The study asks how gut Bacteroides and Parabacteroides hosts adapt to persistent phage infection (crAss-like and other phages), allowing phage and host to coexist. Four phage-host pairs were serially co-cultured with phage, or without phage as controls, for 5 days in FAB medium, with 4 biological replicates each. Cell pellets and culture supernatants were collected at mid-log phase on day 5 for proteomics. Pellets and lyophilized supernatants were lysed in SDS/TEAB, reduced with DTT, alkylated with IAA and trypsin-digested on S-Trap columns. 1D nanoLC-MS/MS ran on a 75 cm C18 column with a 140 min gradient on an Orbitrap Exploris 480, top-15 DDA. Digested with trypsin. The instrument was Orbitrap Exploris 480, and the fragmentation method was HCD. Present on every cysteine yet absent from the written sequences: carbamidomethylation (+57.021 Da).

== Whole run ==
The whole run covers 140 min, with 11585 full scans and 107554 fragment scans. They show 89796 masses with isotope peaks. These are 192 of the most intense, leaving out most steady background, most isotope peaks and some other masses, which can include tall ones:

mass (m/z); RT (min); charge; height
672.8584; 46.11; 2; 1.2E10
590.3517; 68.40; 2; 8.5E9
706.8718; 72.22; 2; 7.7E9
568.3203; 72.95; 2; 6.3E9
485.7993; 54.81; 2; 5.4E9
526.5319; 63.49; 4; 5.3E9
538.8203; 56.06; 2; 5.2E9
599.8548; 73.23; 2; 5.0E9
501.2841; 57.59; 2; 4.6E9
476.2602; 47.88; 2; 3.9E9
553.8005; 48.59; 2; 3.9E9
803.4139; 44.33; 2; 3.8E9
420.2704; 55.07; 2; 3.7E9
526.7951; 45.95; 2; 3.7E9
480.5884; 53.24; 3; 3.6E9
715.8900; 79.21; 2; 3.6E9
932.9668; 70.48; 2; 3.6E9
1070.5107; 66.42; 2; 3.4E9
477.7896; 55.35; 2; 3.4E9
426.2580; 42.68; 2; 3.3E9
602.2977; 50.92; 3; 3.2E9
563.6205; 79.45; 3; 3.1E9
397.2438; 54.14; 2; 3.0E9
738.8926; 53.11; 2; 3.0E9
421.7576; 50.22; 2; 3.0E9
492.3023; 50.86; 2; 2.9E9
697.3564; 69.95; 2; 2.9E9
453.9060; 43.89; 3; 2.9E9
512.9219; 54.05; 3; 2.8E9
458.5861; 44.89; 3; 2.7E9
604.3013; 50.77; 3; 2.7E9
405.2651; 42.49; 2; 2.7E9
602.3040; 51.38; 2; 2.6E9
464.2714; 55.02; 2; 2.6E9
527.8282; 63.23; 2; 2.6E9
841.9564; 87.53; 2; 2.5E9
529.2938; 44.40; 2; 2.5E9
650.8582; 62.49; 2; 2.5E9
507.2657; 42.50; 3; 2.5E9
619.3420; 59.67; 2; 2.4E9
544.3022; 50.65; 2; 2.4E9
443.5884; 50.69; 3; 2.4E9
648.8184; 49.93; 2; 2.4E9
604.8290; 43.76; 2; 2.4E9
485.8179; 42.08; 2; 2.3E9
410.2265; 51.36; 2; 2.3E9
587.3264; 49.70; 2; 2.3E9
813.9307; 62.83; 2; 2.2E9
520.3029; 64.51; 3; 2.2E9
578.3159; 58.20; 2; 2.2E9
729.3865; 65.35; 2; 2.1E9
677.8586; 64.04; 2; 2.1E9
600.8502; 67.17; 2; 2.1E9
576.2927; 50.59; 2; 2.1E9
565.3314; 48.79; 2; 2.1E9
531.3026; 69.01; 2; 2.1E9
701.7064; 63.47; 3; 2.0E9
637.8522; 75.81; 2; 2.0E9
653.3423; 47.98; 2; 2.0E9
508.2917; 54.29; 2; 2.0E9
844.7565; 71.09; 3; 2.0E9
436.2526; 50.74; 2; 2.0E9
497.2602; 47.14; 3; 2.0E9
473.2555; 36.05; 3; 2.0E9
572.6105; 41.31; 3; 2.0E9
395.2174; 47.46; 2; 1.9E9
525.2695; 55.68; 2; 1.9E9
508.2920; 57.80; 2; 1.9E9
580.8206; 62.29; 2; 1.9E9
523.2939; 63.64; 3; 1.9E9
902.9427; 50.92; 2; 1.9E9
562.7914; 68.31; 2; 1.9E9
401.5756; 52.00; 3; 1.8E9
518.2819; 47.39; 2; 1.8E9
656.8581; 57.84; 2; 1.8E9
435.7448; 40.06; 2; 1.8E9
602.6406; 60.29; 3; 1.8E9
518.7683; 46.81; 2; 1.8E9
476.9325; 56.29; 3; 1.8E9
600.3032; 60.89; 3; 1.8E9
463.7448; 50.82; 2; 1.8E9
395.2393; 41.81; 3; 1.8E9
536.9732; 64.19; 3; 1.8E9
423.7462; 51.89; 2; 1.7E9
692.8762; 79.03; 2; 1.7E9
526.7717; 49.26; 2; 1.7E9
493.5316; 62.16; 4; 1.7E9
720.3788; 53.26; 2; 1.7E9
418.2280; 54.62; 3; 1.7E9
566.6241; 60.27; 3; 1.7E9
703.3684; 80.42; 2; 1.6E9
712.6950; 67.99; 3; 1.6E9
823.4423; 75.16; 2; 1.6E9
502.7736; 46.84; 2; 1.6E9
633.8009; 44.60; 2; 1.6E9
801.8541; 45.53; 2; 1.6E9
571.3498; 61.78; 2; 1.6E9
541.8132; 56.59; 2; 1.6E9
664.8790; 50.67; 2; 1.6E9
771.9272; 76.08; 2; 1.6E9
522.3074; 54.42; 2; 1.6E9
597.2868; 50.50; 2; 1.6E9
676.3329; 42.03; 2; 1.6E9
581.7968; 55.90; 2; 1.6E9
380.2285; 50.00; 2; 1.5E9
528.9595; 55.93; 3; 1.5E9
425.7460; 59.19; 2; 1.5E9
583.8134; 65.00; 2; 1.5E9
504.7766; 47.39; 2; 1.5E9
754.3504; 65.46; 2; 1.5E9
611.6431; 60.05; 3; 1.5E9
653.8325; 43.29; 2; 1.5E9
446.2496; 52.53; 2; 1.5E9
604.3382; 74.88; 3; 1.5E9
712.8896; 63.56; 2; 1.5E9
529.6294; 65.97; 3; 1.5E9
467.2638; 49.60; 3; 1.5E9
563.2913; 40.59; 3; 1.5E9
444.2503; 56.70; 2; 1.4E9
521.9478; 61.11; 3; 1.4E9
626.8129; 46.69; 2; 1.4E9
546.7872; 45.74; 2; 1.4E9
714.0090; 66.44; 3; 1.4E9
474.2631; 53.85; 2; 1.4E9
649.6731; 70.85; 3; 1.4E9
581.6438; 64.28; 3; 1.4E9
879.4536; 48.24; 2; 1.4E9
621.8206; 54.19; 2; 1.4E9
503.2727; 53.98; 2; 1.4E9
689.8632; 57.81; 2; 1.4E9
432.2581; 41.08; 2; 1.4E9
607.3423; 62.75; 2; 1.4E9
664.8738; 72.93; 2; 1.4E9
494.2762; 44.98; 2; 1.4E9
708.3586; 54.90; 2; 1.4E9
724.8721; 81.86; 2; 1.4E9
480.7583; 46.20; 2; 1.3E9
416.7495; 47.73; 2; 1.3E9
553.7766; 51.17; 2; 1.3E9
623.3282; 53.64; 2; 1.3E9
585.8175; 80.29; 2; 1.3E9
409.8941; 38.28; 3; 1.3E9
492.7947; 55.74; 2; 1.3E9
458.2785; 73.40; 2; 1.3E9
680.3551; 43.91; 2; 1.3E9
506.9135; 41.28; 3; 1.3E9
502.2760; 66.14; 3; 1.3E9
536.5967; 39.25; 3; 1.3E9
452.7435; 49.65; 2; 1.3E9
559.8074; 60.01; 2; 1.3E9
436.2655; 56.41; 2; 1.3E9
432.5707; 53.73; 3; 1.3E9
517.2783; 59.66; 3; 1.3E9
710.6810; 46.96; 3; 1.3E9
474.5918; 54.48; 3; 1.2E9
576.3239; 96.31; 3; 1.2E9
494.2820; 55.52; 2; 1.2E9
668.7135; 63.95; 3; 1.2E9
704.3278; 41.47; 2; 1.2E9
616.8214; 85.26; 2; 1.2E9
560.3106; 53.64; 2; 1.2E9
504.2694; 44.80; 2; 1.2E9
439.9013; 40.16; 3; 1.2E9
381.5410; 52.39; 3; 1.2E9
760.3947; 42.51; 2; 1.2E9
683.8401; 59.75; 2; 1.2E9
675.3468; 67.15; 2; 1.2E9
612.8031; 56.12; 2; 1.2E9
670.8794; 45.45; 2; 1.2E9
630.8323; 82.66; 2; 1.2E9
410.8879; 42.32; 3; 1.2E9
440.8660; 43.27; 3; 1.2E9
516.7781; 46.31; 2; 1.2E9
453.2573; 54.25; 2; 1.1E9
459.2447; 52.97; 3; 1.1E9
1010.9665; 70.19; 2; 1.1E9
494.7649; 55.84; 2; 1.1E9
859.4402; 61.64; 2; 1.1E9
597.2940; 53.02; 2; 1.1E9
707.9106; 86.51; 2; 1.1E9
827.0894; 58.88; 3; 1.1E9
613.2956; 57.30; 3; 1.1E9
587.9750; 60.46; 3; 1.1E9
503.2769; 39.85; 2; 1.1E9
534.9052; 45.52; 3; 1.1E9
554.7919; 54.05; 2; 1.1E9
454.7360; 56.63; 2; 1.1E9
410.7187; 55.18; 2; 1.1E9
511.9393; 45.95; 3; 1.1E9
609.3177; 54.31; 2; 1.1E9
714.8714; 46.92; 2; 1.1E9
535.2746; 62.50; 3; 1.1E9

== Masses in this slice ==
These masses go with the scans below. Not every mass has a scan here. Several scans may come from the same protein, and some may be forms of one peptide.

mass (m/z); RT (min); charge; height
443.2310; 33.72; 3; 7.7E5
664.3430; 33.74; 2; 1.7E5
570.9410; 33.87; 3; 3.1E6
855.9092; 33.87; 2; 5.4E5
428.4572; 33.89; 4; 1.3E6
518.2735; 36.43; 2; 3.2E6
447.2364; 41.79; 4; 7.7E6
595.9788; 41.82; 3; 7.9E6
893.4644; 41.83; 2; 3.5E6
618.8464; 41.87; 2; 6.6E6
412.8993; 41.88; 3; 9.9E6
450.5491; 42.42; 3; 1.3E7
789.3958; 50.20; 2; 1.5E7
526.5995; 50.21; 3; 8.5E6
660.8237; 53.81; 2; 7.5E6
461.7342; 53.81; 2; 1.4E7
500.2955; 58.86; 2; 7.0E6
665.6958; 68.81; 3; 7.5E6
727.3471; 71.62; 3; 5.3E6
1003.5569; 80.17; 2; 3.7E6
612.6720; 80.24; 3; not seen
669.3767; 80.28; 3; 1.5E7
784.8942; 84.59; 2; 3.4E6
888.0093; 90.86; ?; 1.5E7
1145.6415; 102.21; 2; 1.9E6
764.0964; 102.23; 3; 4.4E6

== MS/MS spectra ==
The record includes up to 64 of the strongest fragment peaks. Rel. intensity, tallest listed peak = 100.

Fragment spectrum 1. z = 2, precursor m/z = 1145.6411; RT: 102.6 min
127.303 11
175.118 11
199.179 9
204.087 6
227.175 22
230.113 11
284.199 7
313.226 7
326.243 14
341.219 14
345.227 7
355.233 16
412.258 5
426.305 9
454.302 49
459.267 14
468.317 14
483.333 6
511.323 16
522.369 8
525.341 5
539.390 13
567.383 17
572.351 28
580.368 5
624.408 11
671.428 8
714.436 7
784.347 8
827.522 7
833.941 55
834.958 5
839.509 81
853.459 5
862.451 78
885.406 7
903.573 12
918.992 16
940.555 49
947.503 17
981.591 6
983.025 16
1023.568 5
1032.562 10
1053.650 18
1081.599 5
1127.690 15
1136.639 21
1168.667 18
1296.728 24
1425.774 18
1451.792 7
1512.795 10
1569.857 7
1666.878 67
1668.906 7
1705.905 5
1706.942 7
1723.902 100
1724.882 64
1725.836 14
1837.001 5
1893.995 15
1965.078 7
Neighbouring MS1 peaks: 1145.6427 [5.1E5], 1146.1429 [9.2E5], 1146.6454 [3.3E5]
Ions assigned: 175.12 (y1 +R), 345.23 (y3 +AV), 459.27 (y4 +N), 572.35 (y5 +L), 671.43 (y6 +V), 839.51 (y8 +PA), 940.56 (y9 +T), 1053.65 (y10 +I), 1168.67 (y11 +D), 1296.73 (y12 +Q), 1425.77 (y13 +E), 1512.80 (y14 +S), 1666.88 (y16 +PG), 833.94 (y16++), 1723.90 (y17 +G), 862.45 (y17++), 1837.00 (y18 +I), 918.99 (y18++), 1894.00 (y19 +G), 947.50 (y19++), 983.03 (y20++ +A), 1032.56 (y21++ +V), 227.18 (b2 +II), 326.24 (b3 +V), 454.30 (b5 +AG), 567.38 (b6 +I), 624.41 (b7 +G), 1451.79 (b15), 1705.91 (y17-H2O), 853.46 (y17-H2O++), 199.18 (a2), 426.31 (a5), 539.39 (a6), 1136.64 (precursor-H2O++), 284.20 (int(IVA)), 341.22 (int(IVAG))
Leading candidate: IIVAGIGPGSEQDITPAVLNAVR (0.99)
Source protein: Precorrin-3B C(17)-methyltransferase (cobJ, A0AAQ0LNB2, Bacteroides intestinalis)

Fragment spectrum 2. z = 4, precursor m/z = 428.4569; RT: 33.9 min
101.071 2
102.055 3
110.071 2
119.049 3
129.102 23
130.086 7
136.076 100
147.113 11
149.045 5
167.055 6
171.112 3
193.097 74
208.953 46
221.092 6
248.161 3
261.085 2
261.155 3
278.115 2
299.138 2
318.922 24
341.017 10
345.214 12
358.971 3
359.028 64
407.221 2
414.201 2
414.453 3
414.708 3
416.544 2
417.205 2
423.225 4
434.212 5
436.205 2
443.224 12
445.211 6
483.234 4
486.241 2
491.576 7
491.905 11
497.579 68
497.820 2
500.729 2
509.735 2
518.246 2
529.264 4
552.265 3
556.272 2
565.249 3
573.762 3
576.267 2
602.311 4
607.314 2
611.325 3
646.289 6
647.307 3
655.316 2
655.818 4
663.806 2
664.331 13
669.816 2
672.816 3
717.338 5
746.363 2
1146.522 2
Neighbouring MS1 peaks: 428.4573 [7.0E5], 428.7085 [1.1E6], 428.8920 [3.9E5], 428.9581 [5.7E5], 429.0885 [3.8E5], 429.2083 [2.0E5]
Ions assigned: 147.11 (y1 +K), 248.16 (y2 +T), 345.21 (y3 +P), 602.31 (y5 +EQ), 717.34 (y6 +D), 423.23 (y7++ +K), 529.26 (y9++ +PD), 607.31 (y10++ +R), 664.33 (y11++ +N), 443.22 (y11+++), 497.58 (y12+++ +Y), 414.20 (y13++++ +Y), 221.09 (b2 +GY), 129.10 (y1-H2O), 130.09 (y1-NH3), 414.71 (y7-NH3++), 655.82 (y11-NH3++), 193.10 (a2), 278.12 (int(YN)), 434.21 (int(YNR)), 483.23 (int(NRPD)), 101.07 (immonium Q), 102.06 (immonium E), 136.08 (immonium Y), 414.45 (y13++++ isotope)
Leading candidate: GYYNRPDKDEQPTK (0.99)
Source protein: Precorrin-3B C(17)-methyltransferase (cobJ, A0AAQ0LNB2, Bacteroides intestinalis)

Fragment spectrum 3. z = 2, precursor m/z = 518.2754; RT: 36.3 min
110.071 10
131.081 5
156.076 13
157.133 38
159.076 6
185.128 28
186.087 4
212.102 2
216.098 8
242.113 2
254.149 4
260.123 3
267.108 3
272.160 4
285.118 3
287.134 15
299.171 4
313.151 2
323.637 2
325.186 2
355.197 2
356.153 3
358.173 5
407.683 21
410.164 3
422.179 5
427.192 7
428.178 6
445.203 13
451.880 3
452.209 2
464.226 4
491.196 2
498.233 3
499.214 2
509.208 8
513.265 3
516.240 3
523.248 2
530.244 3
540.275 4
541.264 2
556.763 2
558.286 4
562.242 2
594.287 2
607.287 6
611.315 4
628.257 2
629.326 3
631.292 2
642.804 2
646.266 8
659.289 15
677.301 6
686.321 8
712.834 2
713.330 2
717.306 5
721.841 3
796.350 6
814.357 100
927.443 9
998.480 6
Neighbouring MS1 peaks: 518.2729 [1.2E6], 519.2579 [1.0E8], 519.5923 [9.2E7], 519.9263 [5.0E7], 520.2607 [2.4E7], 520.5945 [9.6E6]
Ions assigned: nothing assigned
Leading candidate: no reliable match
Several fragments fit a peptide of similar m/z: LASATNAIPAHSHEH (3+, m/z 519.26): 156.08 (y1), 185.13 (b2), 272.16 (b3), 285.12 (y2), 422.18 (y3), 509.21 (y4), 558.29 (b6), 629.33 (b7), 646.27 (y5), 717.31 (y6), 814.36 (y7), 927.44 (y8), 998.48 (y9)

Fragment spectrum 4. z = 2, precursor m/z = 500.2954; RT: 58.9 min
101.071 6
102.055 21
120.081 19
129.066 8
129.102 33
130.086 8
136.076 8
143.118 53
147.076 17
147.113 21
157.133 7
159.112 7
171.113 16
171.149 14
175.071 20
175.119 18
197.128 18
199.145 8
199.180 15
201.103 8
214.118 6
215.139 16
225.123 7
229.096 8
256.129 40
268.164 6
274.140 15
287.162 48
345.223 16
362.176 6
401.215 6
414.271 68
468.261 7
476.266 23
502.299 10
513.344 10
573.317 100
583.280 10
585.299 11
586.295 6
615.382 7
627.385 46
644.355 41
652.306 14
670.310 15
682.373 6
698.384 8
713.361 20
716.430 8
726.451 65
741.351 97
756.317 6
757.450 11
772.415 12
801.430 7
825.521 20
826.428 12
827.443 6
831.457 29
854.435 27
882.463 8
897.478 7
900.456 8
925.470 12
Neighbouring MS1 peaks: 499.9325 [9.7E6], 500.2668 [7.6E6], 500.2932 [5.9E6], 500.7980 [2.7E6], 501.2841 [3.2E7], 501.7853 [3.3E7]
Ions assigned: 147.11 (y1 +K), 414.27 (y4 +PGL), 513.34 (y5 +V), 627.39 (y6 +N), 726.45 (y7 +V), 825.52 (y8 +V), 175.07 (b2 +SS), 274.14 (b3 +V), 129.10 (y1-H2O), 130.09 (y1-NH3), 256.13 (b3-H2O), 147.08 (a2), 268.16 (int(PGL))
Leading candidate: SSVVNVPGLK (0.99)
Source protein: TonB family protein (DWX27_08670, A0A3E4KV13, Bacteroides intestinalis)
Probably mixed in: VRPDDSAIAPMIGR (3+, m/z 499.93): 175.12 (y1), 345.22 (y3), 476.27 (y4), 573.32 (y5), 583.28 (b5), 644.36 (y6), 741.35 (b7), 854.44 (b8), 925.47 (b9)

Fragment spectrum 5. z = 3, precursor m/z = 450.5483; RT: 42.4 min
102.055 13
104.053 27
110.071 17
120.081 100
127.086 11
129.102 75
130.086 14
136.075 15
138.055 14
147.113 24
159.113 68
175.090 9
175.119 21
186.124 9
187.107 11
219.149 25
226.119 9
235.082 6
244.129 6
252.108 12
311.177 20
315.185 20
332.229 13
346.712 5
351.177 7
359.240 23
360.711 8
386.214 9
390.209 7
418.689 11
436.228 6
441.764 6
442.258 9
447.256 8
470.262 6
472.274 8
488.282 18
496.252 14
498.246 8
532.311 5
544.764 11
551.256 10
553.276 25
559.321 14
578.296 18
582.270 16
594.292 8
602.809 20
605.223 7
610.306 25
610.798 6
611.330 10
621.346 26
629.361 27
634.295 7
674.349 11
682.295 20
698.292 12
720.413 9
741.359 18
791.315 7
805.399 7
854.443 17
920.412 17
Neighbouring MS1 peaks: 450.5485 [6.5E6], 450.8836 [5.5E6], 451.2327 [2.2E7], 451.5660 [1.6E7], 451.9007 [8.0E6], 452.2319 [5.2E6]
Ions assigned: 175.12 (y1 +R), 359.24 (y3 +AI), 488.28 (y4 +E), 559.32 (y5 +A), 674.35 (y6 +D), 805.40 (y7 +M), 920.41 (y8 +D), 582.27 (y10++ +DK), 187.11 (b2 +SV), 791.32 (b7), 159.11 (a2), 102.06 (immonium E), 104.05 (immonium M)
Leading candidate: SVDKDMDAEAIR (0.99)
Source protein: TonB family protein (DWX27_08670, A0A3E4KV13, Bacteroides intestinalis)
Probably mixed in: FVNHLMYDGKK (3+, m/z 451.23): 147.11 (y1), 332.23 (y3), 447.26 (y4), 498.25 (b4), 611.33 (b5), 741.36 (y6), 854.44 (y7)

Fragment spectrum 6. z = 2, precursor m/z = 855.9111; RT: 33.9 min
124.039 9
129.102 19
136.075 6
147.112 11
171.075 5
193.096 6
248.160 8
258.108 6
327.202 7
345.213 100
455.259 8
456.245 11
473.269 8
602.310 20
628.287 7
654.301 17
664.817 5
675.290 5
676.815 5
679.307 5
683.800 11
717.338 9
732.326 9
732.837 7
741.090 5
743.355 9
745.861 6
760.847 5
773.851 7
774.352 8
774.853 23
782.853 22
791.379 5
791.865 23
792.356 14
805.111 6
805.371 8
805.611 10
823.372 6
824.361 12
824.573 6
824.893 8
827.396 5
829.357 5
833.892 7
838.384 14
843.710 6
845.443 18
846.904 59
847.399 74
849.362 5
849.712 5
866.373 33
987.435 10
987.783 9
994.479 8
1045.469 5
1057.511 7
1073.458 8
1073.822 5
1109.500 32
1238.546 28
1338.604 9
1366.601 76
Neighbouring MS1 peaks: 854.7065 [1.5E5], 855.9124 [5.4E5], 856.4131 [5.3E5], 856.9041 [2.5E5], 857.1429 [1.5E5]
The same neutral mass as scan 2, in a different charge state and at about the same time. Recurring here: scan 2's y1, y2, y3, y5 and y6.
Ions assigned: 147.11 (y1 +K), 248.16 (y2 +T), 345.21 (y3 +P), 473.27 (y4 +Q), 602.31 (y5 +E), 717.34 (y6 +D), 845.44 (y7 +K), 1057.51 (y9 +PD), 745.86 (y12++ +YNR), 827.40 (y13++ +Y), 654.30 (b5), 866.37 (b7 +PD), 994.48 (b8 +K), 1109.50 (b9 +D), 1238.55 (b10 +E), 1366.60 (b11 +Q), 683.80 (b11++), 732.33 (b12++ +P), 782.85 (b13++ +T), 129.10 (y1-H2O), 327.20 (y3-H2O), 455.26 (y4-H2O), 456.25 (y4-NH3), 849.36 (b7-NH3), 675.29 (b11-NH3++), 773.85 (b13-H2O++), 774.35 (b13-NH3++), 193.10 (a2), 838.38 (a7), 1338.60 (a11), 846.90 (precursor-H2O++), 847.40 (precursor-NH3++), 258.11 (int(EQ)), 136.08 (immonium Y)
Leading candidate: GYYNRPDKDEQPTK (0.99)
Source protein: Precorrin-3B C(17)-methyltransferase (cobJ, A0AAQ0LNB2, Bacteroides intestinalis)

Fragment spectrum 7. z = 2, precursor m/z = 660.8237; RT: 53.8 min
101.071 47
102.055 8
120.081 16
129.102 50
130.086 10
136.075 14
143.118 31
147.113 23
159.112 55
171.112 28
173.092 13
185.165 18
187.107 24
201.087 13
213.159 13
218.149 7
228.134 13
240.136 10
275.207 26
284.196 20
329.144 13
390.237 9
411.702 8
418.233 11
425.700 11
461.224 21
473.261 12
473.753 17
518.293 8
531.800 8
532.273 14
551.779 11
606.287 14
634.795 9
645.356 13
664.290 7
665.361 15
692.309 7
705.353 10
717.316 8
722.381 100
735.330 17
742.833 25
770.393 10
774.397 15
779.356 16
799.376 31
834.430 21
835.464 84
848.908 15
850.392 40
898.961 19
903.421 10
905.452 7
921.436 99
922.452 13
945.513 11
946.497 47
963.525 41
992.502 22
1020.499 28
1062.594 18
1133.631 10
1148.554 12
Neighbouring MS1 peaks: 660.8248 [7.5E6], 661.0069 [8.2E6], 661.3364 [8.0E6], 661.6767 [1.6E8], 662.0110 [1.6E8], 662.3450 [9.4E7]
Ions assigned: 147.11 (y1 +K), 532.27 (y5), 645.36 (y6 +L), 774.40 (y7 +E), 992.50 (y9 +AF), 201.09 (b2 +AE), 329.14 (b3 +Q), 129.10 (y1-H2O), 130.09 (y1-NH3), 187.11 (y2-NH3), 551.78 (y10-H2O++), 173.09 (a2), 101.07 (immonium Q), 102.06 (immonium E), 120.08 (immonium F)
Leading candidate: AEQAFELAEQGK (0.90)
Source protein: Precorrin-3B C(17)-methyltransferase (cobJ, A0AAQ0LNB2, Bacteroides intestinalis)
Probably mixed in: SVEKDGYAAVQLGFQDKK (3+, m/z 661.68): 275.21 (y2), 518.29 (y4), 665.36 (y5), 722.38 (y6), 779.36 (b7), 835.46 (y7), 850.39 (b8), 921.44 (b9), 963.53 (y8), 1020.50 (b10), 1062.59 (y9), 1133.63 (y10), 1148.55 (b11)

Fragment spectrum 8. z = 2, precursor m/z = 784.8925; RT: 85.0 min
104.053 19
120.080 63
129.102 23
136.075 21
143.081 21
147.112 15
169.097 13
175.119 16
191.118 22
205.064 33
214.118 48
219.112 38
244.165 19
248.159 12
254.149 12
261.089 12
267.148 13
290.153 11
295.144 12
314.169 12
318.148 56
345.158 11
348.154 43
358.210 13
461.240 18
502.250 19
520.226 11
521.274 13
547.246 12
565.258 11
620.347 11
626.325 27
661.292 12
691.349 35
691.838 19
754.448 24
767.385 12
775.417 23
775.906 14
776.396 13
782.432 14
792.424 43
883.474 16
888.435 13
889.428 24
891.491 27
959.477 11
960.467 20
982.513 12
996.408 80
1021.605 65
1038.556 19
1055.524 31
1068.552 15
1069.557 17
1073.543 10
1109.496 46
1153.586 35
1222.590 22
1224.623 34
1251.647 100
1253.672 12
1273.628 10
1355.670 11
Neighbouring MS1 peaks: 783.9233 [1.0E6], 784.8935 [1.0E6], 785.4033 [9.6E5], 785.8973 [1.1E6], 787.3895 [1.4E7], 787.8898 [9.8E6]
Ions assigned: 147.11 (y1 +K), 244.17 (y2 +P), 358.21 (y3 +N), 521.27 (y4 +Y), 792.42 (y7 +TAV), 891.49 (y8 +V), 1038.56 (y9 +F), 1153.59 (y10 +D), 1224.62 (y11 +A), 1355.67 (y12 +M), 143.08 (b2 +AA), 214.12 (b3 +A), 345.16 (b4 +M), 129.10 (y1-H2O), 104.05 (immonium M), 120.08 (immonium F), 136.08 (immonium Y)
Leading candidate: AAAMADFVTAVYNPK (0.99)
Source protein: Precorrin-3B C(17)-methyltransferase (cobJ, A0AAQ0LNB2, Bacteroides intestinalis)

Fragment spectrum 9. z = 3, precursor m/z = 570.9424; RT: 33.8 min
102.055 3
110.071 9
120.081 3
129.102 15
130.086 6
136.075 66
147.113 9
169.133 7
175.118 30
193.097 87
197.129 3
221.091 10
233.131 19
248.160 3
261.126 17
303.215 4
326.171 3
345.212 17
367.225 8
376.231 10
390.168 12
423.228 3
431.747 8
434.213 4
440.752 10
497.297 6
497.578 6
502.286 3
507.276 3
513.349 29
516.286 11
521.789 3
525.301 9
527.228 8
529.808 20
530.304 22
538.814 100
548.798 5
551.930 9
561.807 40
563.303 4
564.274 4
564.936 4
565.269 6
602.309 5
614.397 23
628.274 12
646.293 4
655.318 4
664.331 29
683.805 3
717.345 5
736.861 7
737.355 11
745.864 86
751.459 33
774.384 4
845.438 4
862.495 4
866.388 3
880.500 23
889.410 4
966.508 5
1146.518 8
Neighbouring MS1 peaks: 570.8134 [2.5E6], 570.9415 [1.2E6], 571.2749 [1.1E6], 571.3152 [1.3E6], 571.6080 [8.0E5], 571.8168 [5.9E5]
Same neutral mass as scan 6, in a different charge state and at about the same time. Recurring here: scan 6's b11++, y1, y2, y3, y5, y6, y7 and y12++.
Ions assigned: 147.11 (y1 +K), 248.16 (y2 +T), 345.21 (y3 +P), 602.31 (y5 +EQ), 717.35 (y6 +D), 845.44 (y7 +K), 423.23 (y7++), 664.33 (y11++), 745.86 (y12++ +Y), 497.58 (y12+++), 551.93 (y13+++ +Y), 221.09 (b2 +GY), 866.39 (b7), 683.81 (b11++), 129.10 (y1-H2O), 130.09 (y1-NH3), 655.32 (y11-H2O++), 736.86 (y12-H2O++), 737.36 (y12-NH3++), 193.10 (a2), 564.94 (precursor-H2O+++), 565.27 (precursor-NH3+++), 434.21 (int(YNR)), 102.06 (immonium E), 136.08 (immonium Y)
Leading candidate: GYYNRPDKDEQPTK (0.99)
Source protein: Precorrin-3B C(17)-methyltransferase (cobJ, A0AAQ0LNB2, Bacteroides intestinalis)
Probably mixed in: M[+15.9949]LEHTPIKR (2+, m/z 570.81): 175.12 (y1), 261.13 (b2), 303.22 (y2), 390.17 (b3), 513.35 (y4), 527.23 (b4), 614.40 (y5), 628.27 (b5), 751.46 (y6), 880.50 (y7), 966.51 (b8)

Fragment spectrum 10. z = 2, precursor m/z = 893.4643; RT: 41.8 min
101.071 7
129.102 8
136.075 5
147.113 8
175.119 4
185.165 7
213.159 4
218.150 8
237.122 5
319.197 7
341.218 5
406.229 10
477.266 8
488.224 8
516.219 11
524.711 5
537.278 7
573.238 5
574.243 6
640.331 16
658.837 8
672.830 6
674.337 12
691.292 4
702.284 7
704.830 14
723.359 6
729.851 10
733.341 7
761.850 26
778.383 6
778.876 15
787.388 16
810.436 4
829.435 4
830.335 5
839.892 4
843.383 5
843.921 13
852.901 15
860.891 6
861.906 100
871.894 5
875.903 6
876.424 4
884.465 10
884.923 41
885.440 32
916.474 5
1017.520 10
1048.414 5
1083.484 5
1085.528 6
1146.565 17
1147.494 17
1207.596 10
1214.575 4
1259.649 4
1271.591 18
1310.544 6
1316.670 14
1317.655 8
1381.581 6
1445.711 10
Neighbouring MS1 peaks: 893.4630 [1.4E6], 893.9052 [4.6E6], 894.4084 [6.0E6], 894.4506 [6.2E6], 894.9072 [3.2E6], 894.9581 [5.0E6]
Ions assigned: 175.12 (y1 +R), 537.28 (y4 +NFT), 674.34 (y5 +H), 916.47 (y7 +NK), 1017.52 (y8 +T), 1146.57 (y9 +E), 1259.65 (y10 +I), 1316.67 (y11 +G), 658.84 (y11++), 1445.71 (y12 +E), 723.36 (y12++), 787.39 (y13++ +Q), 213.16 (b2 +VL), 341.22 (b3 +Q), 778.38 (y13-H2O++), 778.88 (y13-NH3++), 185.17 (a2), 884.47 (precursor-H2O++), 101.07 (immonium Q)
Leading candidate: VLQEGIETNKHNFTR (0.99)
Source protein: prephenate dehydratase (DWZ95_21860, A0A415MWT9, Bacteroides intestinalis)
Probably mixed in: TYGGHGEQM[+15.9949]AVYASTAK (2+, m/z 893.90): 147.11 (y1), 218.15 (y2), 319.20 (y3), 406.23 (y4), 477.27 (y5), 516.22 (b5), 573.24 (b6), 640.33 (y6), 702.28 (b7), 810.44 (y8), 1048.41 (b10), 1085.53 (y10), 1214.58 (y11), 1271.59 (y12), 1310.54 (b12), 1381.58 (b13)

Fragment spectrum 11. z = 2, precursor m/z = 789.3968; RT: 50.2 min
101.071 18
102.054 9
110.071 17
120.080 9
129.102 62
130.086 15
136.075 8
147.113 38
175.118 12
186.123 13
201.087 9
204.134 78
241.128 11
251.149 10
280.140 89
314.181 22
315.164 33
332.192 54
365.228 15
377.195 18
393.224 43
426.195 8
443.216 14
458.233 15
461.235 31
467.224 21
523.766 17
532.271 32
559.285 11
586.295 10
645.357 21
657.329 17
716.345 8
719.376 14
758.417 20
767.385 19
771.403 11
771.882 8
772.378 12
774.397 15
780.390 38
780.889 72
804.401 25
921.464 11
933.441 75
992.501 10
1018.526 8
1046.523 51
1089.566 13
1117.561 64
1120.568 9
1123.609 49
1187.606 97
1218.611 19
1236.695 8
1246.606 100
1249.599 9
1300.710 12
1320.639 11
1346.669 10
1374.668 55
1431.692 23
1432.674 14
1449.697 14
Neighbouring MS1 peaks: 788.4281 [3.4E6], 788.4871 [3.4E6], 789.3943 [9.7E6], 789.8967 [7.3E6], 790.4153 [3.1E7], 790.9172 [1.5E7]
Compared with scan 7, this peptide measures about 257.15 Da heavier. The peaks in common include scan 7's y1, y5, y6, y7 and y9. Shifted by that mass: that scan's b2 to 458.23 (b4 here), b3 to 586.30 (b5 here).
Ions assigned: 147.11 (y1 +K), 204.13 (y2 +G), 332.19 (y3 +Q), 461.24 (y4 +E), 532.27 (y5 +A), 645.36 (y6 +L), 774.40 (y7 +E), 921.46 (y8 +F), 992.50 (y9 +A), 1120.57 (y10 +Q), 1249.60 (y11 +E), 1320.64 (y12 +A), 458.23 (b4), 586.30 (b5 +Q), 657.33 (b6 +A), 804.40 (b7 +F), 933.44 (b8 +E), 467.22 (b8++), 1046.52 (b9 +L), 523.77 (b9++), 1117.56 (b10 +A), 559.29 (b10++), 1246.61 (b11 +E), 1374.67 (b12 +Q), 1431.69 (b13 +G), 716.35 (b13++), 129.10 (y1-H2O), 130.09 (y1-NH3), 186.12 (y2-H2O), 314.18 (y3-H2O), 315.16 (y3-NH3), 241.13 (b2-NH3), 1018.53 (a9), 1089.57 (a10), 1218.61 (a11), 1346.67 (a12), 780.39 (precursor-H2O++), 780.89 (precursor-NH3++), 201.09 (int(AE)), 443.22 (int(ELAE)), 101.07 (immonium Q), 102.05 (immonium E), 120.08 (immonium F)
Leading candidate: TRAEQAFELAEQGK (0.99)
Source protein: Precorrin-3B C(17)-methyltransferase (cobJ, A0AAQ0LNB2, Bacteroides intestinalis)

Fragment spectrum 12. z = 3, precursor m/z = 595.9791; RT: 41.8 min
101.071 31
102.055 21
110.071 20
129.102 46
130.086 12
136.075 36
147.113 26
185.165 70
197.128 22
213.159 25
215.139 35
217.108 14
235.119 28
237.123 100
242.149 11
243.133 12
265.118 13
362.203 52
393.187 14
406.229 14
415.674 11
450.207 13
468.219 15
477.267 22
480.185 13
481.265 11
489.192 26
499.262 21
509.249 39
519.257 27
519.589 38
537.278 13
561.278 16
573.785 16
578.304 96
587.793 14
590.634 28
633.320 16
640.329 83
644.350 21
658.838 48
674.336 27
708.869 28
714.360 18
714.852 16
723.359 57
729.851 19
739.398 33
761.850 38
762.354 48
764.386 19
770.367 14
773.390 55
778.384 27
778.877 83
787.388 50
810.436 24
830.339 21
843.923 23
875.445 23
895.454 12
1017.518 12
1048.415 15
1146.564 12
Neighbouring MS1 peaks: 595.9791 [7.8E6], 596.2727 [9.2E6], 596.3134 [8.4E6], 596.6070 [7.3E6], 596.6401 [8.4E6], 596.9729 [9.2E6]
Same neutral mass as scan 10, in a different charge state and at about the same time. Recurring here: scan 10's b2, y4, y5, y8, y9, y11++, y12++ and y13++.
Ions assigned: 537.28 (y4), 674.34 (y5 +H), 1017.52 (y8 +TNK), 1146.56 (y9 +E), 573.79 (y9++), 658.84 (y11++ +GI), 723.36 (y12++ +E), 787.39 (y13++ +Q), 843.92 (y14++ +L), 213.16 (b2 +VL), 714.36 (y12-H2O++), 714.85 (y12-NH3++), 778.38 (y13-H2O++), 778.88 (y13-NH3++), 185.17 (a2), 101.07 (immonium Q), 102.06 (immonium E), 110.07 (immonium H)
Leading candidate: VLQEGIETNKHNFTR (0.99)
Source protein: prephenate dehydratase (DWZ95_21860, A0A415MWT9, Bacteroides intestinalis)
Probably mixed in: TYGGHGEQM[+15.9949]AVYASTAK (3+, m/z 596.27): 147.11 (y1), 265.12 (b2), 406.23 (y4), 477.27 (y5), 640.33 (y6), 739.40 (y7), 810.44 (y8), 830.34 (b8), 1048.42 (b10)

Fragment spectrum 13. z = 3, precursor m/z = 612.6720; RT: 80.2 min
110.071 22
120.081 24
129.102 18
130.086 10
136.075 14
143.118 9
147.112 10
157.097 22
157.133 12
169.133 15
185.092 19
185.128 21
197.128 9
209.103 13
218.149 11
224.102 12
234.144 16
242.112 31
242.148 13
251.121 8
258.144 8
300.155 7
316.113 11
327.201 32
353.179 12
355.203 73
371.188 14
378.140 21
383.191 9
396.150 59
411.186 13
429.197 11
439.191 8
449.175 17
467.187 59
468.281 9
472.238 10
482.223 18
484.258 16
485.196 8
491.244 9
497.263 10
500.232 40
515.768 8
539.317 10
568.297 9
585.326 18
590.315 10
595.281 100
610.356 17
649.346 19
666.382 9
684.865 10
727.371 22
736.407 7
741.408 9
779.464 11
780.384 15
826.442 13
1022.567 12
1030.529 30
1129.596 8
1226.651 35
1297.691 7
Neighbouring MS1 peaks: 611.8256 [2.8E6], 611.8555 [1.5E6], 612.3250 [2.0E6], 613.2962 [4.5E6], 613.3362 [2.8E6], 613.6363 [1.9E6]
Ions assigned: 147.11 (y1 +K), 234.14 (y2 +S), 491.24 (y4 +QE), 590.32 (y5 +V), 727.37 (y6 +H), 826.44 (y7 +V), 1030.53 (y9 +GF), 515.77 (y9++), 1129.60 (y10 +V), 1226.65 (y11 +P), 1297.69 (y12 +A), 649.35 (y12++), 684.87 (y13++ +A), 741.41 (y14++ +I), 185.09 (b2 +PS), 242.11 (b3 +G), 468.28 (b5 +II), 539.32 (b6 +A), 610.36 (b7 +A), 129.10 (y1-H2O), 130.09 (y1-NH3), 224.10 (b3-H2O), 157.10 (a2), 258.14 (int(SGI)), 110.07 (immonium H), 120.08 (immonium F)
Leading candidate: PSGIIAAPVGFVHVQESK (0.99)
Source protein: Precorrin-3B C(17)-methyltransferase (cobJ, A0AAQ0LNB2, Bacteroides intestinalis)

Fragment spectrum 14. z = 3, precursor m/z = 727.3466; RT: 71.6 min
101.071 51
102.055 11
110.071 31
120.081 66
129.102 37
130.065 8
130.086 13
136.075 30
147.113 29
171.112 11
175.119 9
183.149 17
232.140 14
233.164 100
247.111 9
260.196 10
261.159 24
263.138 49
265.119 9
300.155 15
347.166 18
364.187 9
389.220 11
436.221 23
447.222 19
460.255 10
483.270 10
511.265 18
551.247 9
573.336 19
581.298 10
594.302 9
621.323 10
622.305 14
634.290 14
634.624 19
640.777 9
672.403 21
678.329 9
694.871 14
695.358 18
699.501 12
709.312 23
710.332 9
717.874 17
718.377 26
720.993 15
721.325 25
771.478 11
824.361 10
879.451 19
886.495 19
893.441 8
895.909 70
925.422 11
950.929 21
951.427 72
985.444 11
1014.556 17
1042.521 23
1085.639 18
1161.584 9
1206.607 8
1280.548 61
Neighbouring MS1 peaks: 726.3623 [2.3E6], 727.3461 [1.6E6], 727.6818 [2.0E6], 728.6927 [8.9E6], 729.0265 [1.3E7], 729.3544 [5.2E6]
Ions assigned: 147.11 (y1 +K), 436.22 (y4 +TGM), 551.25 (y5 +D), 824.36 (y7 +CI), 1280.55 (y11), 640.78 (y11++), 709.31 (y12++ +H), 895.91 (y15++ +PYL), 261.16 (b2 +FI), 389.22 (b3 +Q), 678.33 (b11++), 951.43 (b16++), 129.10 (y1-H2O), 130.09 (y1-NH3), 950.93 (y16-H2O++), 233.16 (a2), 721.33 (precursor-NH3+++), 511.27 (int(PYLH)), 101.07 (immonium Q), 102.06 (immonium E), 110.07 (immonium H), 120.08 (immonium F), 136.08 (immonium Y)
Leading candidate: FIQPYLHPETECIDTGMK picked at isotope +1 (0.99)
Source protein: Precorrin-3B C(17)-methyltransferase (cobJ, A0AAQ0LNB2, Bacteroides intestinalis)

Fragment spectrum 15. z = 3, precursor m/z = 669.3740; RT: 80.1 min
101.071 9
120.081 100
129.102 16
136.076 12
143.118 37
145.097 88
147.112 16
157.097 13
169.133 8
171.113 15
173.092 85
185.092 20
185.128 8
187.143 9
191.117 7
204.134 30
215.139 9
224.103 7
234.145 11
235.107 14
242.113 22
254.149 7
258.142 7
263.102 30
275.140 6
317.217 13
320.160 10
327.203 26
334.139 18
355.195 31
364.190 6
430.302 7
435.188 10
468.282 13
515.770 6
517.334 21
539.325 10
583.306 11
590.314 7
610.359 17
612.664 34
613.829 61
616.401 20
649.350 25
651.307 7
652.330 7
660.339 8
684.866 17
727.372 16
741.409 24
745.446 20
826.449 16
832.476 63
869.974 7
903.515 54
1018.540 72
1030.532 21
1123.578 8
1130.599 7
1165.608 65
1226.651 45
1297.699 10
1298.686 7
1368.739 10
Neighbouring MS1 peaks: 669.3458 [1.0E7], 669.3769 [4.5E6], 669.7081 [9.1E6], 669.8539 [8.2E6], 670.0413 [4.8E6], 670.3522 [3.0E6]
Compared with scan 13, this peptide measures about 170.11 Da heavier. The peaks in common include scan 13's y7, y9, y9++, y11, y12, y12++, y13++ and y14++. Shifted by that mass: that scan's b2 to 355.20 (b4 here).
Ions assigned: 147.11 (y1 +K), 234.15 (y2 +S), 590.31 (y5 +VQE), 727.37 (y6 +H), 364.19 (y6++), 826.45 (y7 +V), 1030.53 (y9 +GF), 515.77 (y9++), 1226.65 (y11 +PV), 613.83 (y11++), 1297.70 (y12 +A), 649.35 (y12++), 1368.74 (y13 +A), 684.87 (y13++), 741.41 (y14++ +I), 869.97 (y17++ +SGI), 171.11 (b2 +AV), 355.20 (b4 +PS), 129.10 (y1-H2O), 173.09 (y3-H2O++), 143.12 (a2), 327.20 (a4), 224.10 (int(PSG-H2O)), 242.11 (int(PSG)), 254.15 (int(PVG)), 468.28 (int(PSGII)), 101.07 (immonium Q), 120.08 (immonium F)
Leading candidate: AVPSGIIAAPVGFVHVQESK (0.99)
Source protein: Precorrin-3B C(17)-methyltransferase (cobJ, A0AAQ0LNB2, Bacteroides intestinalis)

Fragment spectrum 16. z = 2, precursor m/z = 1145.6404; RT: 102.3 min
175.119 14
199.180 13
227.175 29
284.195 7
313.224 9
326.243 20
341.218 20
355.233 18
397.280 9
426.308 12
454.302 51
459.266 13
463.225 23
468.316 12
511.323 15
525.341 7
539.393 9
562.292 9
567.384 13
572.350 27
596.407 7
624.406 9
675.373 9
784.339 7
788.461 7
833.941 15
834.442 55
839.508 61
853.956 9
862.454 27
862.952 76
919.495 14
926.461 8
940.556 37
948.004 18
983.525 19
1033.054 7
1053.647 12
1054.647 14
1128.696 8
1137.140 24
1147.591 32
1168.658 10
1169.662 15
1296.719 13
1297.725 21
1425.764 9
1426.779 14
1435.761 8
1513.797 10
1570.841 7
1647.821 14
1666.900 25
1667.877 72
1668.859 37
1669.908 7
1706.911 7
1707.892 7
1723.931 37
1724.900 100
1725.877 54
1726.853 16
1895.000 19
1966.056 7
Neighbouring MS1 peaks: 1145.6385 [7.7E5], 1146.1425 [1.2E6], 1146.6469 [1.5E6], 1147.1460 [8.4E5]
Same precursor as scan 1 and at about the same time. The peaks in common include that scan's y8, y9, y10, y11, y12, y13, y16++ and y17++.
Ions assigned: 175.12 (y1 +R), 459.27 (y4 +NAV), 572.35 (y5 +L), 839.51 (y8 +PAV), 940.56 (y9 +T), 1053.65 (y10 +I), 1168.66 (y11 +D), 1296.72 (y12 +Q), 1425.76 (y13 +E), 833.94 (y16++ +PGS), 862.45 (y17++ +G), 227.18 (b2 +II), 326.24 (b3 +V), 397.28 (b4 +A), 454.30 (b5 +G), 567.38 (b6 +I), 624.41 (b7 +G), 199.18 (a2), 426.31 (a5), 539.39 (a6), 284.20 (int(IVA)), 341.22 (int(IVAG)), 1054.65 (y10 isotope), 1426.78 (y13 isotope)
Leading candidate: IIVAGIGPGSEQDITPAVLNAVR (0.99)
Source protein: Precorrin-3B C(17)-methyltransferase (cobJ, A0AAQ0LNB2, Bacteroides intestinalis)

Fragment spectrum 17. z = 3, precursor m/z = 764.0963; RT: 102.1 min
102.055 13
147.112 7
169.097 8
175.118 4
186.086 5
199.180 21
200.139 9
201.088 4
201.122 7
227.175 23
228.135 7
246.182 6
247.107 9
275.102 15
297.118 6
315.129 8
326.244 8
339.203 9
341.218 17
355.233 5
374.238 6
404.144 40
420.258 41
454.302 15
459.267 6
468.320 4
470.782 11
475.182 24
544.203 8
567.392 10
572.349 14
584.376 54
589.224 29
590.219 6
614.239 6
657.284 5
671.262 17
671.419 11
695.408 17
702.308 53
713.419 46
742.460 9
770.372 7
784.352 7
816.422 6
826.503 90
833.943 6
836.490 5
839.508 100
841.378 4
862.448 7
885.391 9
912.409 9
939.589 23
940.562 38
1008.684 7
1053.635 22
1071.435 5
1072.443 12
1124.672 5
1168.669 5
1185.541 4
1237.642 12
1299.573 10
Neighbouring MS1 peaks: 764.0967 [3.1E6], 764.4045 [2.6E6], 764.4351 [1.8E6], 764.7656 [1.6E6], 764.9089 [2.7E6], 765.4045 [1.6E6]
The same neutral mass as scan 1, in a different charge state and at about the same time. The peaks in common include scan 1's y5, y6, y8, y9, y10, y11, y16++ and y17++.
Ions assigned: 175.12 (y1 +R), 459.27 (y4 +NAV), 572.35 (y5 +L), 671.42 (y6 +V), 742.46 (y7 +A), 839.51 (y8 +P), 420.26 (y8++), 940.56 (y9 +T), 470.78 (y9++), 1053.64 (y10 +I), 1168.67 (y11 +D), 833.94 (y16++), 862.45 (y17++ +G), 227.18 (b2 +II), 326.24 (b3 +V), 454.30 (b5 +AG), 567.39 (b6 +I), 1237.64 (b13), 199.18 (a2), 228.14 (int(VAG)), 341.22 (int(IVAG)), 614.24 (int(PGSEQD)), 102.06 (immonium E)
Leading candidate: IIVAGIGPGSEQDITPAVLNAVR (0.99)
Source protein: Precorrin-3B C(17)-methyltransferase (cobJ, A0AAQ0LNB2, Bacteroides intestinalis)

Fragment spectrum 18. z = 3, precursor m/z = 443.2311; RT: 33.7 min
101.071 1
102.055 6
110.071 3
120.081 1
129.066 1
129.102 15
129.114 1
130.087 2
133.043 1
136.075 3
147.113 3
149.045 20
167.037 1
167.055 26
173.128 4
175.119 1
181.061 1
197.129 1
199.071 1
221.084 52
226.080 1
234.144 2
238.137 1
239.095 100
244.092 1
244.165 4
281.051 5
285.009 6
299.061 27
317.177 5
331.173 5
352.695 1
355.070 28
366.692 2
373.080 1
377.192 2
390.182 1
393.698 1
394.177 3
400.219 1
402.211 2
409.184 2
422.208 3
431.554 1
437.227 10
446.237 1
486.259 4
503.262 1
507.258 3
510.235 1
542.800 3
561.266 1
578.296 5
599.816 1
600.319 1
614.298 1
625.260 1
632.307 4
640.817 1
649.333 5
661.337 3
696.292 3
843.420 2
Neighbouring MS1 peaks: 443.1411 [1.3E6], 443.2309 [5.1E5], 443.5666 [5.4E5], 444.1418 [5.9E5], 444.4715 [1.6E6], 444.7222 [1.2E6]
Ions assigned: 147.11 (y1 +K), 234.14 (y2 +S), 394.18 (y3 +C), 507.26 (y4 +I), 578.30 (y5 +A), 649.33 (y6 +A), 393.70 (y7++ +H), 843.42 (y8 +G), 422.21 (y8++), 486.26 (y9++ +K), 542.80 (y10++ +L), 599.82 (y11++ +N), 400.22 (y11+++), 244.09 (b2 +EN), 129.10 (y1-H2O), 130.09 (y1-NH3), 561.27 (y5-NH3), 632.31 (y6-NH3), 226.08 (b2-H2O), 661.34 (b6-H2O), 331.17 (b6-H2O++), 366.69 (b7-H2O++), 402.21 (b8-H2O++), 102.06 (a1), 437.23 (precursor-H2O+++), 110.07 (immonium H), 133.04 (immonium C(cam)), 600.32 (y11++ isotope)
Leading candidate: ENLKGHAAICSK (0.99)
Source protein: prephenate dehydratase (DWZ95_21860, A0A415MWT9, Bacteroides intestinalis)
Probably mixed in: M[+15.9949]KNIEADTSM[+15.9949]R (3+, m/z 443.20): 175.12 (y1), 390.18 (b3), 409.18 (y3), 503.26 (b4), 510.24 (y4), 625.26 (y5), 696.29 (y6)

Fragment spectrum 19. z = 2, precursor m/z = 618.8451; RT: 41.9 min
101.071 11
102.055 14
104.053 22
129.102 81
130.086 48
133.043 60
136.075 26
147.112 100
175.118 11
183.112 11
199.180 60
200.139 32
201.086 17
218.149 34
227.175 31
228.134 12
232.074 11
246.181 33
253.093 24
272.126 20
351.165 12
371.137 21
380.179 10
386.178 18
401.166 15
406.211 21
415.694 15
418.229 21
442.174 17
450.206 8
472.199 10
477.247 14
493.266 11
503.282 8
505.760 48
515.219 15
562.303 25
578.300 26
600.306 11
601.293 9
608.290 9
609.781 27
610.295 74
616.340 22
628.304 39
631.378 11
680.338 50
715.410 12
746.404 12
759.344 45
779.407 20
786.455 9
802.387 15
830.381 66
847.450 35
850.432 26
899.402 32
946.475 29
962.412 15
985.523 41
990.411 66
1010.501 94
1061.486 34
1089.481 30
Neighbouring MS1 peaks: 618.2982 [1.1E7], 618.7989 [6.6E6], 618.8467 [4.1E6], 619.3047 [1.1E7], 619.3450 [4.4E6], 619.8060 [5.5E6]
Ions assigned: 147.11 (y1 +K), 503.28 (y5), 631.38 (y6 +K), 746.40 (y7 +D), 847.45 (y8 +T), 505.76 (y9++ +Y), 562.30 (y10++ +L), 227.18 (b2 +LL), 129.10 (y1-H2O), 130.09 (y1-NH3), 199.18 (a2), 228.13 (int(GAV)), 102.06 (immonium E), 136.08 (immonium Y)
Leading candidate: LLYTDKGAVEK (0.98)
Source protein: Precorrin-3B C(17)-methyltransferase (cobJ, A0AAQ0LNB2, Bacteroides intestinalis)
Probably mixed in: RNDEIMACVK (2+, m/z 618.30): 246.18 (y2), 386.18 (b3), 406.21 (y3), 477.25 (y4), 515.22 (b4), 608.29 (y5), 628.30 (b5), 759.34 (b6), 830.38 (b7), 990.41 (b8), 1089.48 (b9)

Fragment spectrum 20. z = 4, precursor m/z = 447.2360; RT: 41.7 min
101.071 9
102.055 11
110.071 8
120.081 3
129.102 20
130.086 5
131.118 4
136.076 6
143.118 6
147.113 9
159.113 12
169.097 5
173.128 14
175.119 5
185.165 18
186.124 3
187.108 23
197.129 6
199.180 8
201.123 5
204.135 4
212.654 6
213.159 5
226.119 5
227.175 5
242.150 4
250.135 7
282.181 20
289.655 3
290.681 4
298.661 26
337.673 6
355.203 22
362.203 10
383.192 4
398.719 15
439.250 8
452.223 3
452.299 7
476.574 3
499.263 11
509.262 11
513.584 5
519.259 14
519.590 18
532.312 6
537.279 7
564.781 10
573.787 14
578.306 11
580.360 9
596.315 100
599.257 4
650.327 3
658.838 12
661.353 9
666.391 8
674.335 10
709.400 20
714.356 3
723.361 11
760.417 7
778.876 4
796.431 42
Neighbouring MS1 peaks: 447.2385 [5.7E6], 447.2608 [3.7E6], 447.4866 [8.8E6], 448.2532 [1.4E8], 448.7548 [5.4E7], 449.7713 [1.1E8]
Same neutral mass as scan 12, in a different charge state and at about the same time. The peaks in common include that scan's b2, y4, y5, y9++, y11++ and y12++.
Ions assigned: 175.12 (y1 +R), 537.28 (y4 +NFT), 674.34 (y5 +H), 337.67 (y5++), 509.26 (y8++ +TNK), 573.79 (y9++ +E), 658.84 (y11++ +GI), 723.36 (y12++ +E), 213.16 (b2 +VL), 564.78 (y9-H2O++), 650.33 (y11-NH3++), 714.36 (y12-H2O++), 778.88 (y13-NH3++), 185.17 (a2), 101.07 (immonium Q), 102.06 (immonium E), 110.07 (immonium H), 120.08 (immonium F)
Leading candidate: VLQEGIETNKHNFTR (0.99)
Source protein: prephenate dehydratase (DWZ95_21860, A0A415MWT9, Bacteroides intestinalis)
Probably mixed in: VRPVQVEGQSLK (3+, m/z 447.26): 147.11 (y1), 452.30 (b4), 532.31 (y5), 580.36 (b5), 661.35 (y6), 760.42 (y7)

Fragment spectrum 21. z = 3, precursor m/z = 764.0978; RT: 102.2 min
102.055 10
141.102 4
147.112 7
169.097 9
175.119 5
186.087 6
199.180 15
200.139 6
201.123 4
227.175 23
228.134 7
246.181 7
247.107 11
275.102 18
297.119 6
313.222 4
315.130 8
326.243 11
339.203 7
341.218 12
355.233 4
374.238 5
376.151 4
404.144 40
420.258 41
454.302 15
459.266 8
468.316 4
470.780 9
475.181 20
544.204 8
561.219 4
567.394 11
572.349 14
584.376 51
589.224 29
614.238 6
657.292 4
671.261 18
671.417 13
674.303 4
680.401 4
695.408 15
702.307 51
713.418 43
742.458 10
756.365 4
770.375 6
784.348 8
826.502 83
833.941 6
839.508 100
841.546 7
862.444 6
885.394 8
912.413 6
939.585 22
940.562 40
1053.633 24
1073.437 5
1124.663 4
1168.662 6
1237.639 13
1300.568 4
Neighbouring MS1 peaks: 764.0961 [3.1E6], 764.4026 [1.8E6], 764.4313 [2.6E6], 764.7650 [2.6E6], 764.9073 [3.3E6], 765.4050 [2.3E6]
Same neutral mass as scan 1, at another charge and at about the same time. Shared peaks include scan 1's y5, y6, y8, y9, y10, y11, y16++ and y17++.
Ions assigned: 175.12 (y1 +R), 459.27 (y4 +NAV), 572.35 (y5 +L), 671.42 (y6 +V), 742.46 (y7 +A), 839.51 (y8 +P), 420.26 (y8++), 940.56 (y9 +T), 470.78 (y9++), 1053.63 (y10 +I), 1168.66 (y11 +D), 833.94 (y16++), 862.44 (y17++ +G), 227.18 (b2 +II), 326.24 (b3 +V), 454.30 (b5 +AG), 1237.64 (b13), 199.18 (a2), 228.13 (int(VAG)), 341.22 (int(IVAG)), 614.24 (int(PGSEQD)), 102.06 (immonium E)
Leading candidate: IIVAGIGPGSEQDITPAVLNAVR (0.99)
Source protein: Precorrin-3B C(17)-methyltransferase (cobJ, A0AAQ0LNB2, Bacteroides intestinalis)

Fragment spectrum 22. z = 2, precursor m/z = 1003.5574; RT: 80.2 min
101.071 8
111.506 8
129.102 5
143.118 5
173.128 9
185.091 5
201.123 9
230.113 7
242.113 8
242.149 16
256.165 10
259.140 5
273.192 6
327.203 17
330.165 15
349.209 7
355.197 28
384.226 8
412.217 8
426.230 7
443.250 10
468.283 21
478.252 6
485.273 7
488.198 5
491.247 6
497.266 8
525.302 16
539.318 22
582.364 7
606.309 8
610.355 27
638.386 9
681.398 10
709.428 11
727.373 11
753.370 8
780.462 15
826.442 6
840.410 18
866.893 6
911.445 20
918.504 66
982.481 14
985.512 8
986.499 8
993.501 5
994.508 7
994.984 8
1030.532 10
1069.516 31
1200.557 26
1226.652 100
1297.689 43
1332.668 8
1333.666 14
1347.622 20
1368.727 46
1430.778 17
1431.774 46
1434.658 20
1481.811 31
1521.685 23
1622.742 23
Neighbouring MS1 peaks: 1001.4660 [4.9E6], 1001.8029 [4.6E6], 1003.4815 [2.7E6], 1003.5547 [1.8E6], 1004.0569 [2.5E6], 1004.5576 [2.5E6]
Same neutral mass as scan 15, at another charge and at about the same time. Recurring here: that scan's b4, y6, y7, y9, y11, y12 and y13.
Ions assigned: 491.25 (y4), 727.37 (y6 +HV), 826.44 (y7 +V), 1030.53 (y9 +GF), 1226.65 (y11 +PV), 1297.69 (y12 +A), 1368.73 (y13 +A), 1481.81 (y14 +I), 918.50 (y18++), 355.20 (b4), 412.22 (b5 +G), 525.30 (b6 +I), 638.39 (b7 +I), 709.43 (b8 +A), 780.46 (b9 +A), 129.10 (y1-H2O), 143.12 (a2), 327.20 (a4), 185.09 (int(PS)), 242.11 (int(PSG)), 468.28 (int(PSGII)), 539.32 (int(PSGIIA)), 101.07 (immonium Q)
Leading candidate: AVPSGIIAAPVGFVHVQESK (0.99)
Source protein: Precorrin-3B C(17)-methyltransferase (cobJ, A0AAQ0LNB2, Bacteroides intestinalis)
Probably mixed in: AALQTSSFMSAASFQETTK (2+, m/z 1003.49): 256.17 (b3), 349.21 (y3), 384.23 (b4), 478.25 (y4), 485.27 (b5), 606.31 (y5), 840.41 (y7), 911.45 (y8), 982.48 (y9), 1069.52 (y10), 1200.56 (y11), 1347.62 (y12), 1434.66 (y13), 1521.69 (y14), 1622.74 (y15)

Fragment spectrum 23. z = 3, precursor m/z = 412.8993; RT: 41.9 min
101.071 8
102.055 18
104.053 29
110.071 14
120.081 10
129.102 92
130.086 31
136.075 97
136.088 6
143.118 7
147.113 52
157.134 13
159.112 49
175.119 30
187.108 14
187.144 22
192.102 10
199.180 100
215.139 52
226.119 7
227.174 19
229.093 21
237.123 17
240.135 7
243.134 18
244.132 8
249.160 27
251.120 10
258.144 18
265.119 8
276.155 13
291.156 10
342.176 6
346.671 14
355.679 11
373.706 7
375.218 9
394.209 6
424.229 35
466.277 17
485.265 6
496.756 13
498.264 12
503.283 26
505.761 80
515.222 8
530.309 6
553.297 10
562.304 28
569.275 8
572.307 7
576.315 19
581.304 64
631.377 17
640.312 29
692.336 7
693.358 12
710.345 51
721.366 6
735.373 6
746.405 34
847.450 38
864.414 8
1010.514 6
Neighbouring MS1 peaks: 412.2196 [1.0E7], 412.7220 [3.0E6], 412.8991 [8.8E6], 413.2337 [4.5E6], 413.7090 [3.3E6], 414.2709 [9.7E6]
The same neutral mass as scan 19, in a different charge state and at about the same time. Shared peaks include that scan's b2, y1, y5, y6, y7, y8, y9++ and y10++.
Ions assigned: 147.11 (y1 +K), 276.16 (y2 +E), 503.28 (y5 +GAV), 631.38 (y6 +K), 746.41 (y7 +D), 373.71 (y7++), 847.45 (y8 +T), 424.23 (y8++), 1010.51 (y9 +Y), 505.76 (y9++), 562.30 (y10++ +L), 227.17 (b2 +LL), 129.10 (y1-H2O), 130.09 (y1-NH3), 258.14 (y2-H2O), 496.76 (y9-H2O++), 553.30 (y10-H2O++), 199.18 (a2), 237.12 (int(YT-CO)), 265.12 (int(YT)), 102.06 (immonium E), 136.08 (immonium Y)
Leading candidate: LLYTDKGAVEK (0.99)
Source protein: Precorrin-3B C(17)-methyltransferase (cobJ, A0AAQ0LNB2, Bacteroides intestinalis)

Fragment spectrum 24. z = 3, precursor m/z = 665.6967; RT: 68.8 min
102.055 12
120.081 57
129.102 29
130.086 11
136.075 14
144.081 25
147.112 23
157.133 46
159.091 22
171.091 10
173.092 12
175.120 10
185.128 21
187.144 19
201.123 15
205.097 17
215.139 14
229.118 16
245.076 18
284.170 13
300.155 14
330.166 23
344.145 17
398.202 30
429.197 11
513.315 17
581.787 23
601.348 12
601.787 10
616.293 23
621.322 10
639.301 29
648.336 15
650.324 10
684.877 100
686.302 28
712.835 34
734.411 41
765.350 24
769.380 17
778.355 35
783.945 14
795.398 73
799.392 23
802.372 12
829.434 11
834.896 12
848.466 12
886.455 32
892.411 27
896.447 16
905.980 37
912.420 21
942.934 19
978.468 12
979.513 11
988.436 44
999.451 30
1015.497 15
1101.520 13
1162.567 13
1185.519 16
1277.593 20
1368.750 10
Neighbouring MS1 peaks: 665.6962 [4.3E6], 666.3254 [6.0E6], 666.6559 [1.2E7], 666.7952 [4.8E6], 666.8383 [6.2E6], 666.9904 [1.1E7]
Ions assigned: 147.11 (y1 +K), 1368.75 (y12), 684.88 (y12++), 734.41 (y13++ +V), 783.95 (y14++ +V), 848.47 (y15++ +E), 905.98 (y16++ +D), 185.13 (b2 +AL), 300.16 (b3 +D), 429.20 (b4 +E), 129.10 (y1-H2O), 130.09 (y1-NH3), 157.13 (a2), 330.17 (int(IES)), 344.15 (int(DEV)), 102.06 (immonium E)
Leading candidate: ALDEVVPPNRIESISVEK (0.90)
Source protein: TonB family protein (DWX27_08670, A0A3E4KV13, Bacteroides intestinalis)

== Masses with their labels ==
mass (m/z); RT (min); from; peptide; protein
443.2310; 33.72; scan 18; ENLKGHAAICSK; prephenate dehydratase (A0A415MWT9)
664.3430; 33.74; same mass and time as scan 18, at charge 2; ENLKGHAAICSK; prephenate dehydratase (A0A415MWT9)
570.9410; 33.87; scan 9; GYYNRPDKDEQPTK; cobJ
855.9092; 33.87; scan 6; GYYNRPDKDEQPTK; cobJ
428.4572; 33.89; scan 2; GYYNRPDKDEQPTK; cobJ
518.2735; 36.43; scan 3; unknown; -
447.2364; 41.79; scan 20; VLQEGIETNKHNFTR; prephenate dehydratase (A0A415MWT9)
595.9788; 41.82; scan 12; VLQEGIETNKHNFTR; prephenate dehydratase (A0A415MWT9)
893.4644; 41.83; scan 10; VLQEGIETNKHNFTR; prephenate dehydratase (A0A415MWT9)
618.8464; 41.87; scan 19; LLYTDKGAVEK; cobJ
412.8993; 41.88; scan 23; LLYTDKGAVEK; cobJ
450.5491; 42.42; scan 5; SVDKDMDAEAIR; TonB family protein (A0A3E4KV13)
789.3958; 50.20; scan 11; TRAEQAFELAEQGK; cobJ
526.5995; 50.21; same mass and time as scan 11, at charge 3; TRAEQAFELAEQGK; cobJ
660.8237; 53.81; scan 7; AEQAFELAEQGK; cobJ
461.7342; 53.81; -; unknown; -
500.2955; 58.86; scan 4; SSVVNVPGLK; TonB family protein (A0A3E4KV13)
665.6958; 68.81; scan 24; ALDEVVPPNRIESISVEK; TonB family protein (A0A3E4KV13)
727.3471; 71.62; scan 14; FIQPYLHPETECIDTGMK picked at isotope +1; cobJ
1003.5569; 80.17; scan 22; AVPSGIIAAPVGFVHVQESK; cobJ
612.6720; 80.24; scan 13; PSGIIAAPVGFVHVQESK; cobJ
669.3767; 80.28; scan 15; AVPSGIIAAPVGFVHVQESK; cobJ
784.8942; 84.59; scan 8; AAAMADFVTAVYNPK; cobJ
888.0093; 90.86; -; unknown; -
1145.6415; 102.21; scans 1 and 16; IIVAGIGPGSEQDITPAVLNAVR; cobJ
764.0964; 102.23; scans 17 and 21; IIVAGIGPGSEQDITPAVLNAVR; cobJ

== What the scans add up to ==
- Scans 1, 2, 6, 7, 8, 9, 11, 13, 14, 15, 16, 17, 19, 21, 22 and 23: 9 peptides of Precorrin-3B C(17)-methyltransferase (cobJ, A0AAQ0LNB2, Bacteroides intestinalis). These scans cover residues 6-28, 42-59, 63-76, 153-167, 244-257, 303-313 and 407-426 of its 472 residues.
- Scans 4, 5 and 24: 3 peptides of TonB family protein (DWX27_08670, A0A3E4KV13, Bacteroides intestinalis). These scans cover residues 420-431, 552-561 and 590-607 of its 707 residues.
- Scans 10, 12, 18 and 20: 2 peptides of prephenate dehydratase (DWZ95_21860, A0A415MWT9, Bacteroides intestinalis). These scans cover residues 140-151 and 161-175 of its 282 residues.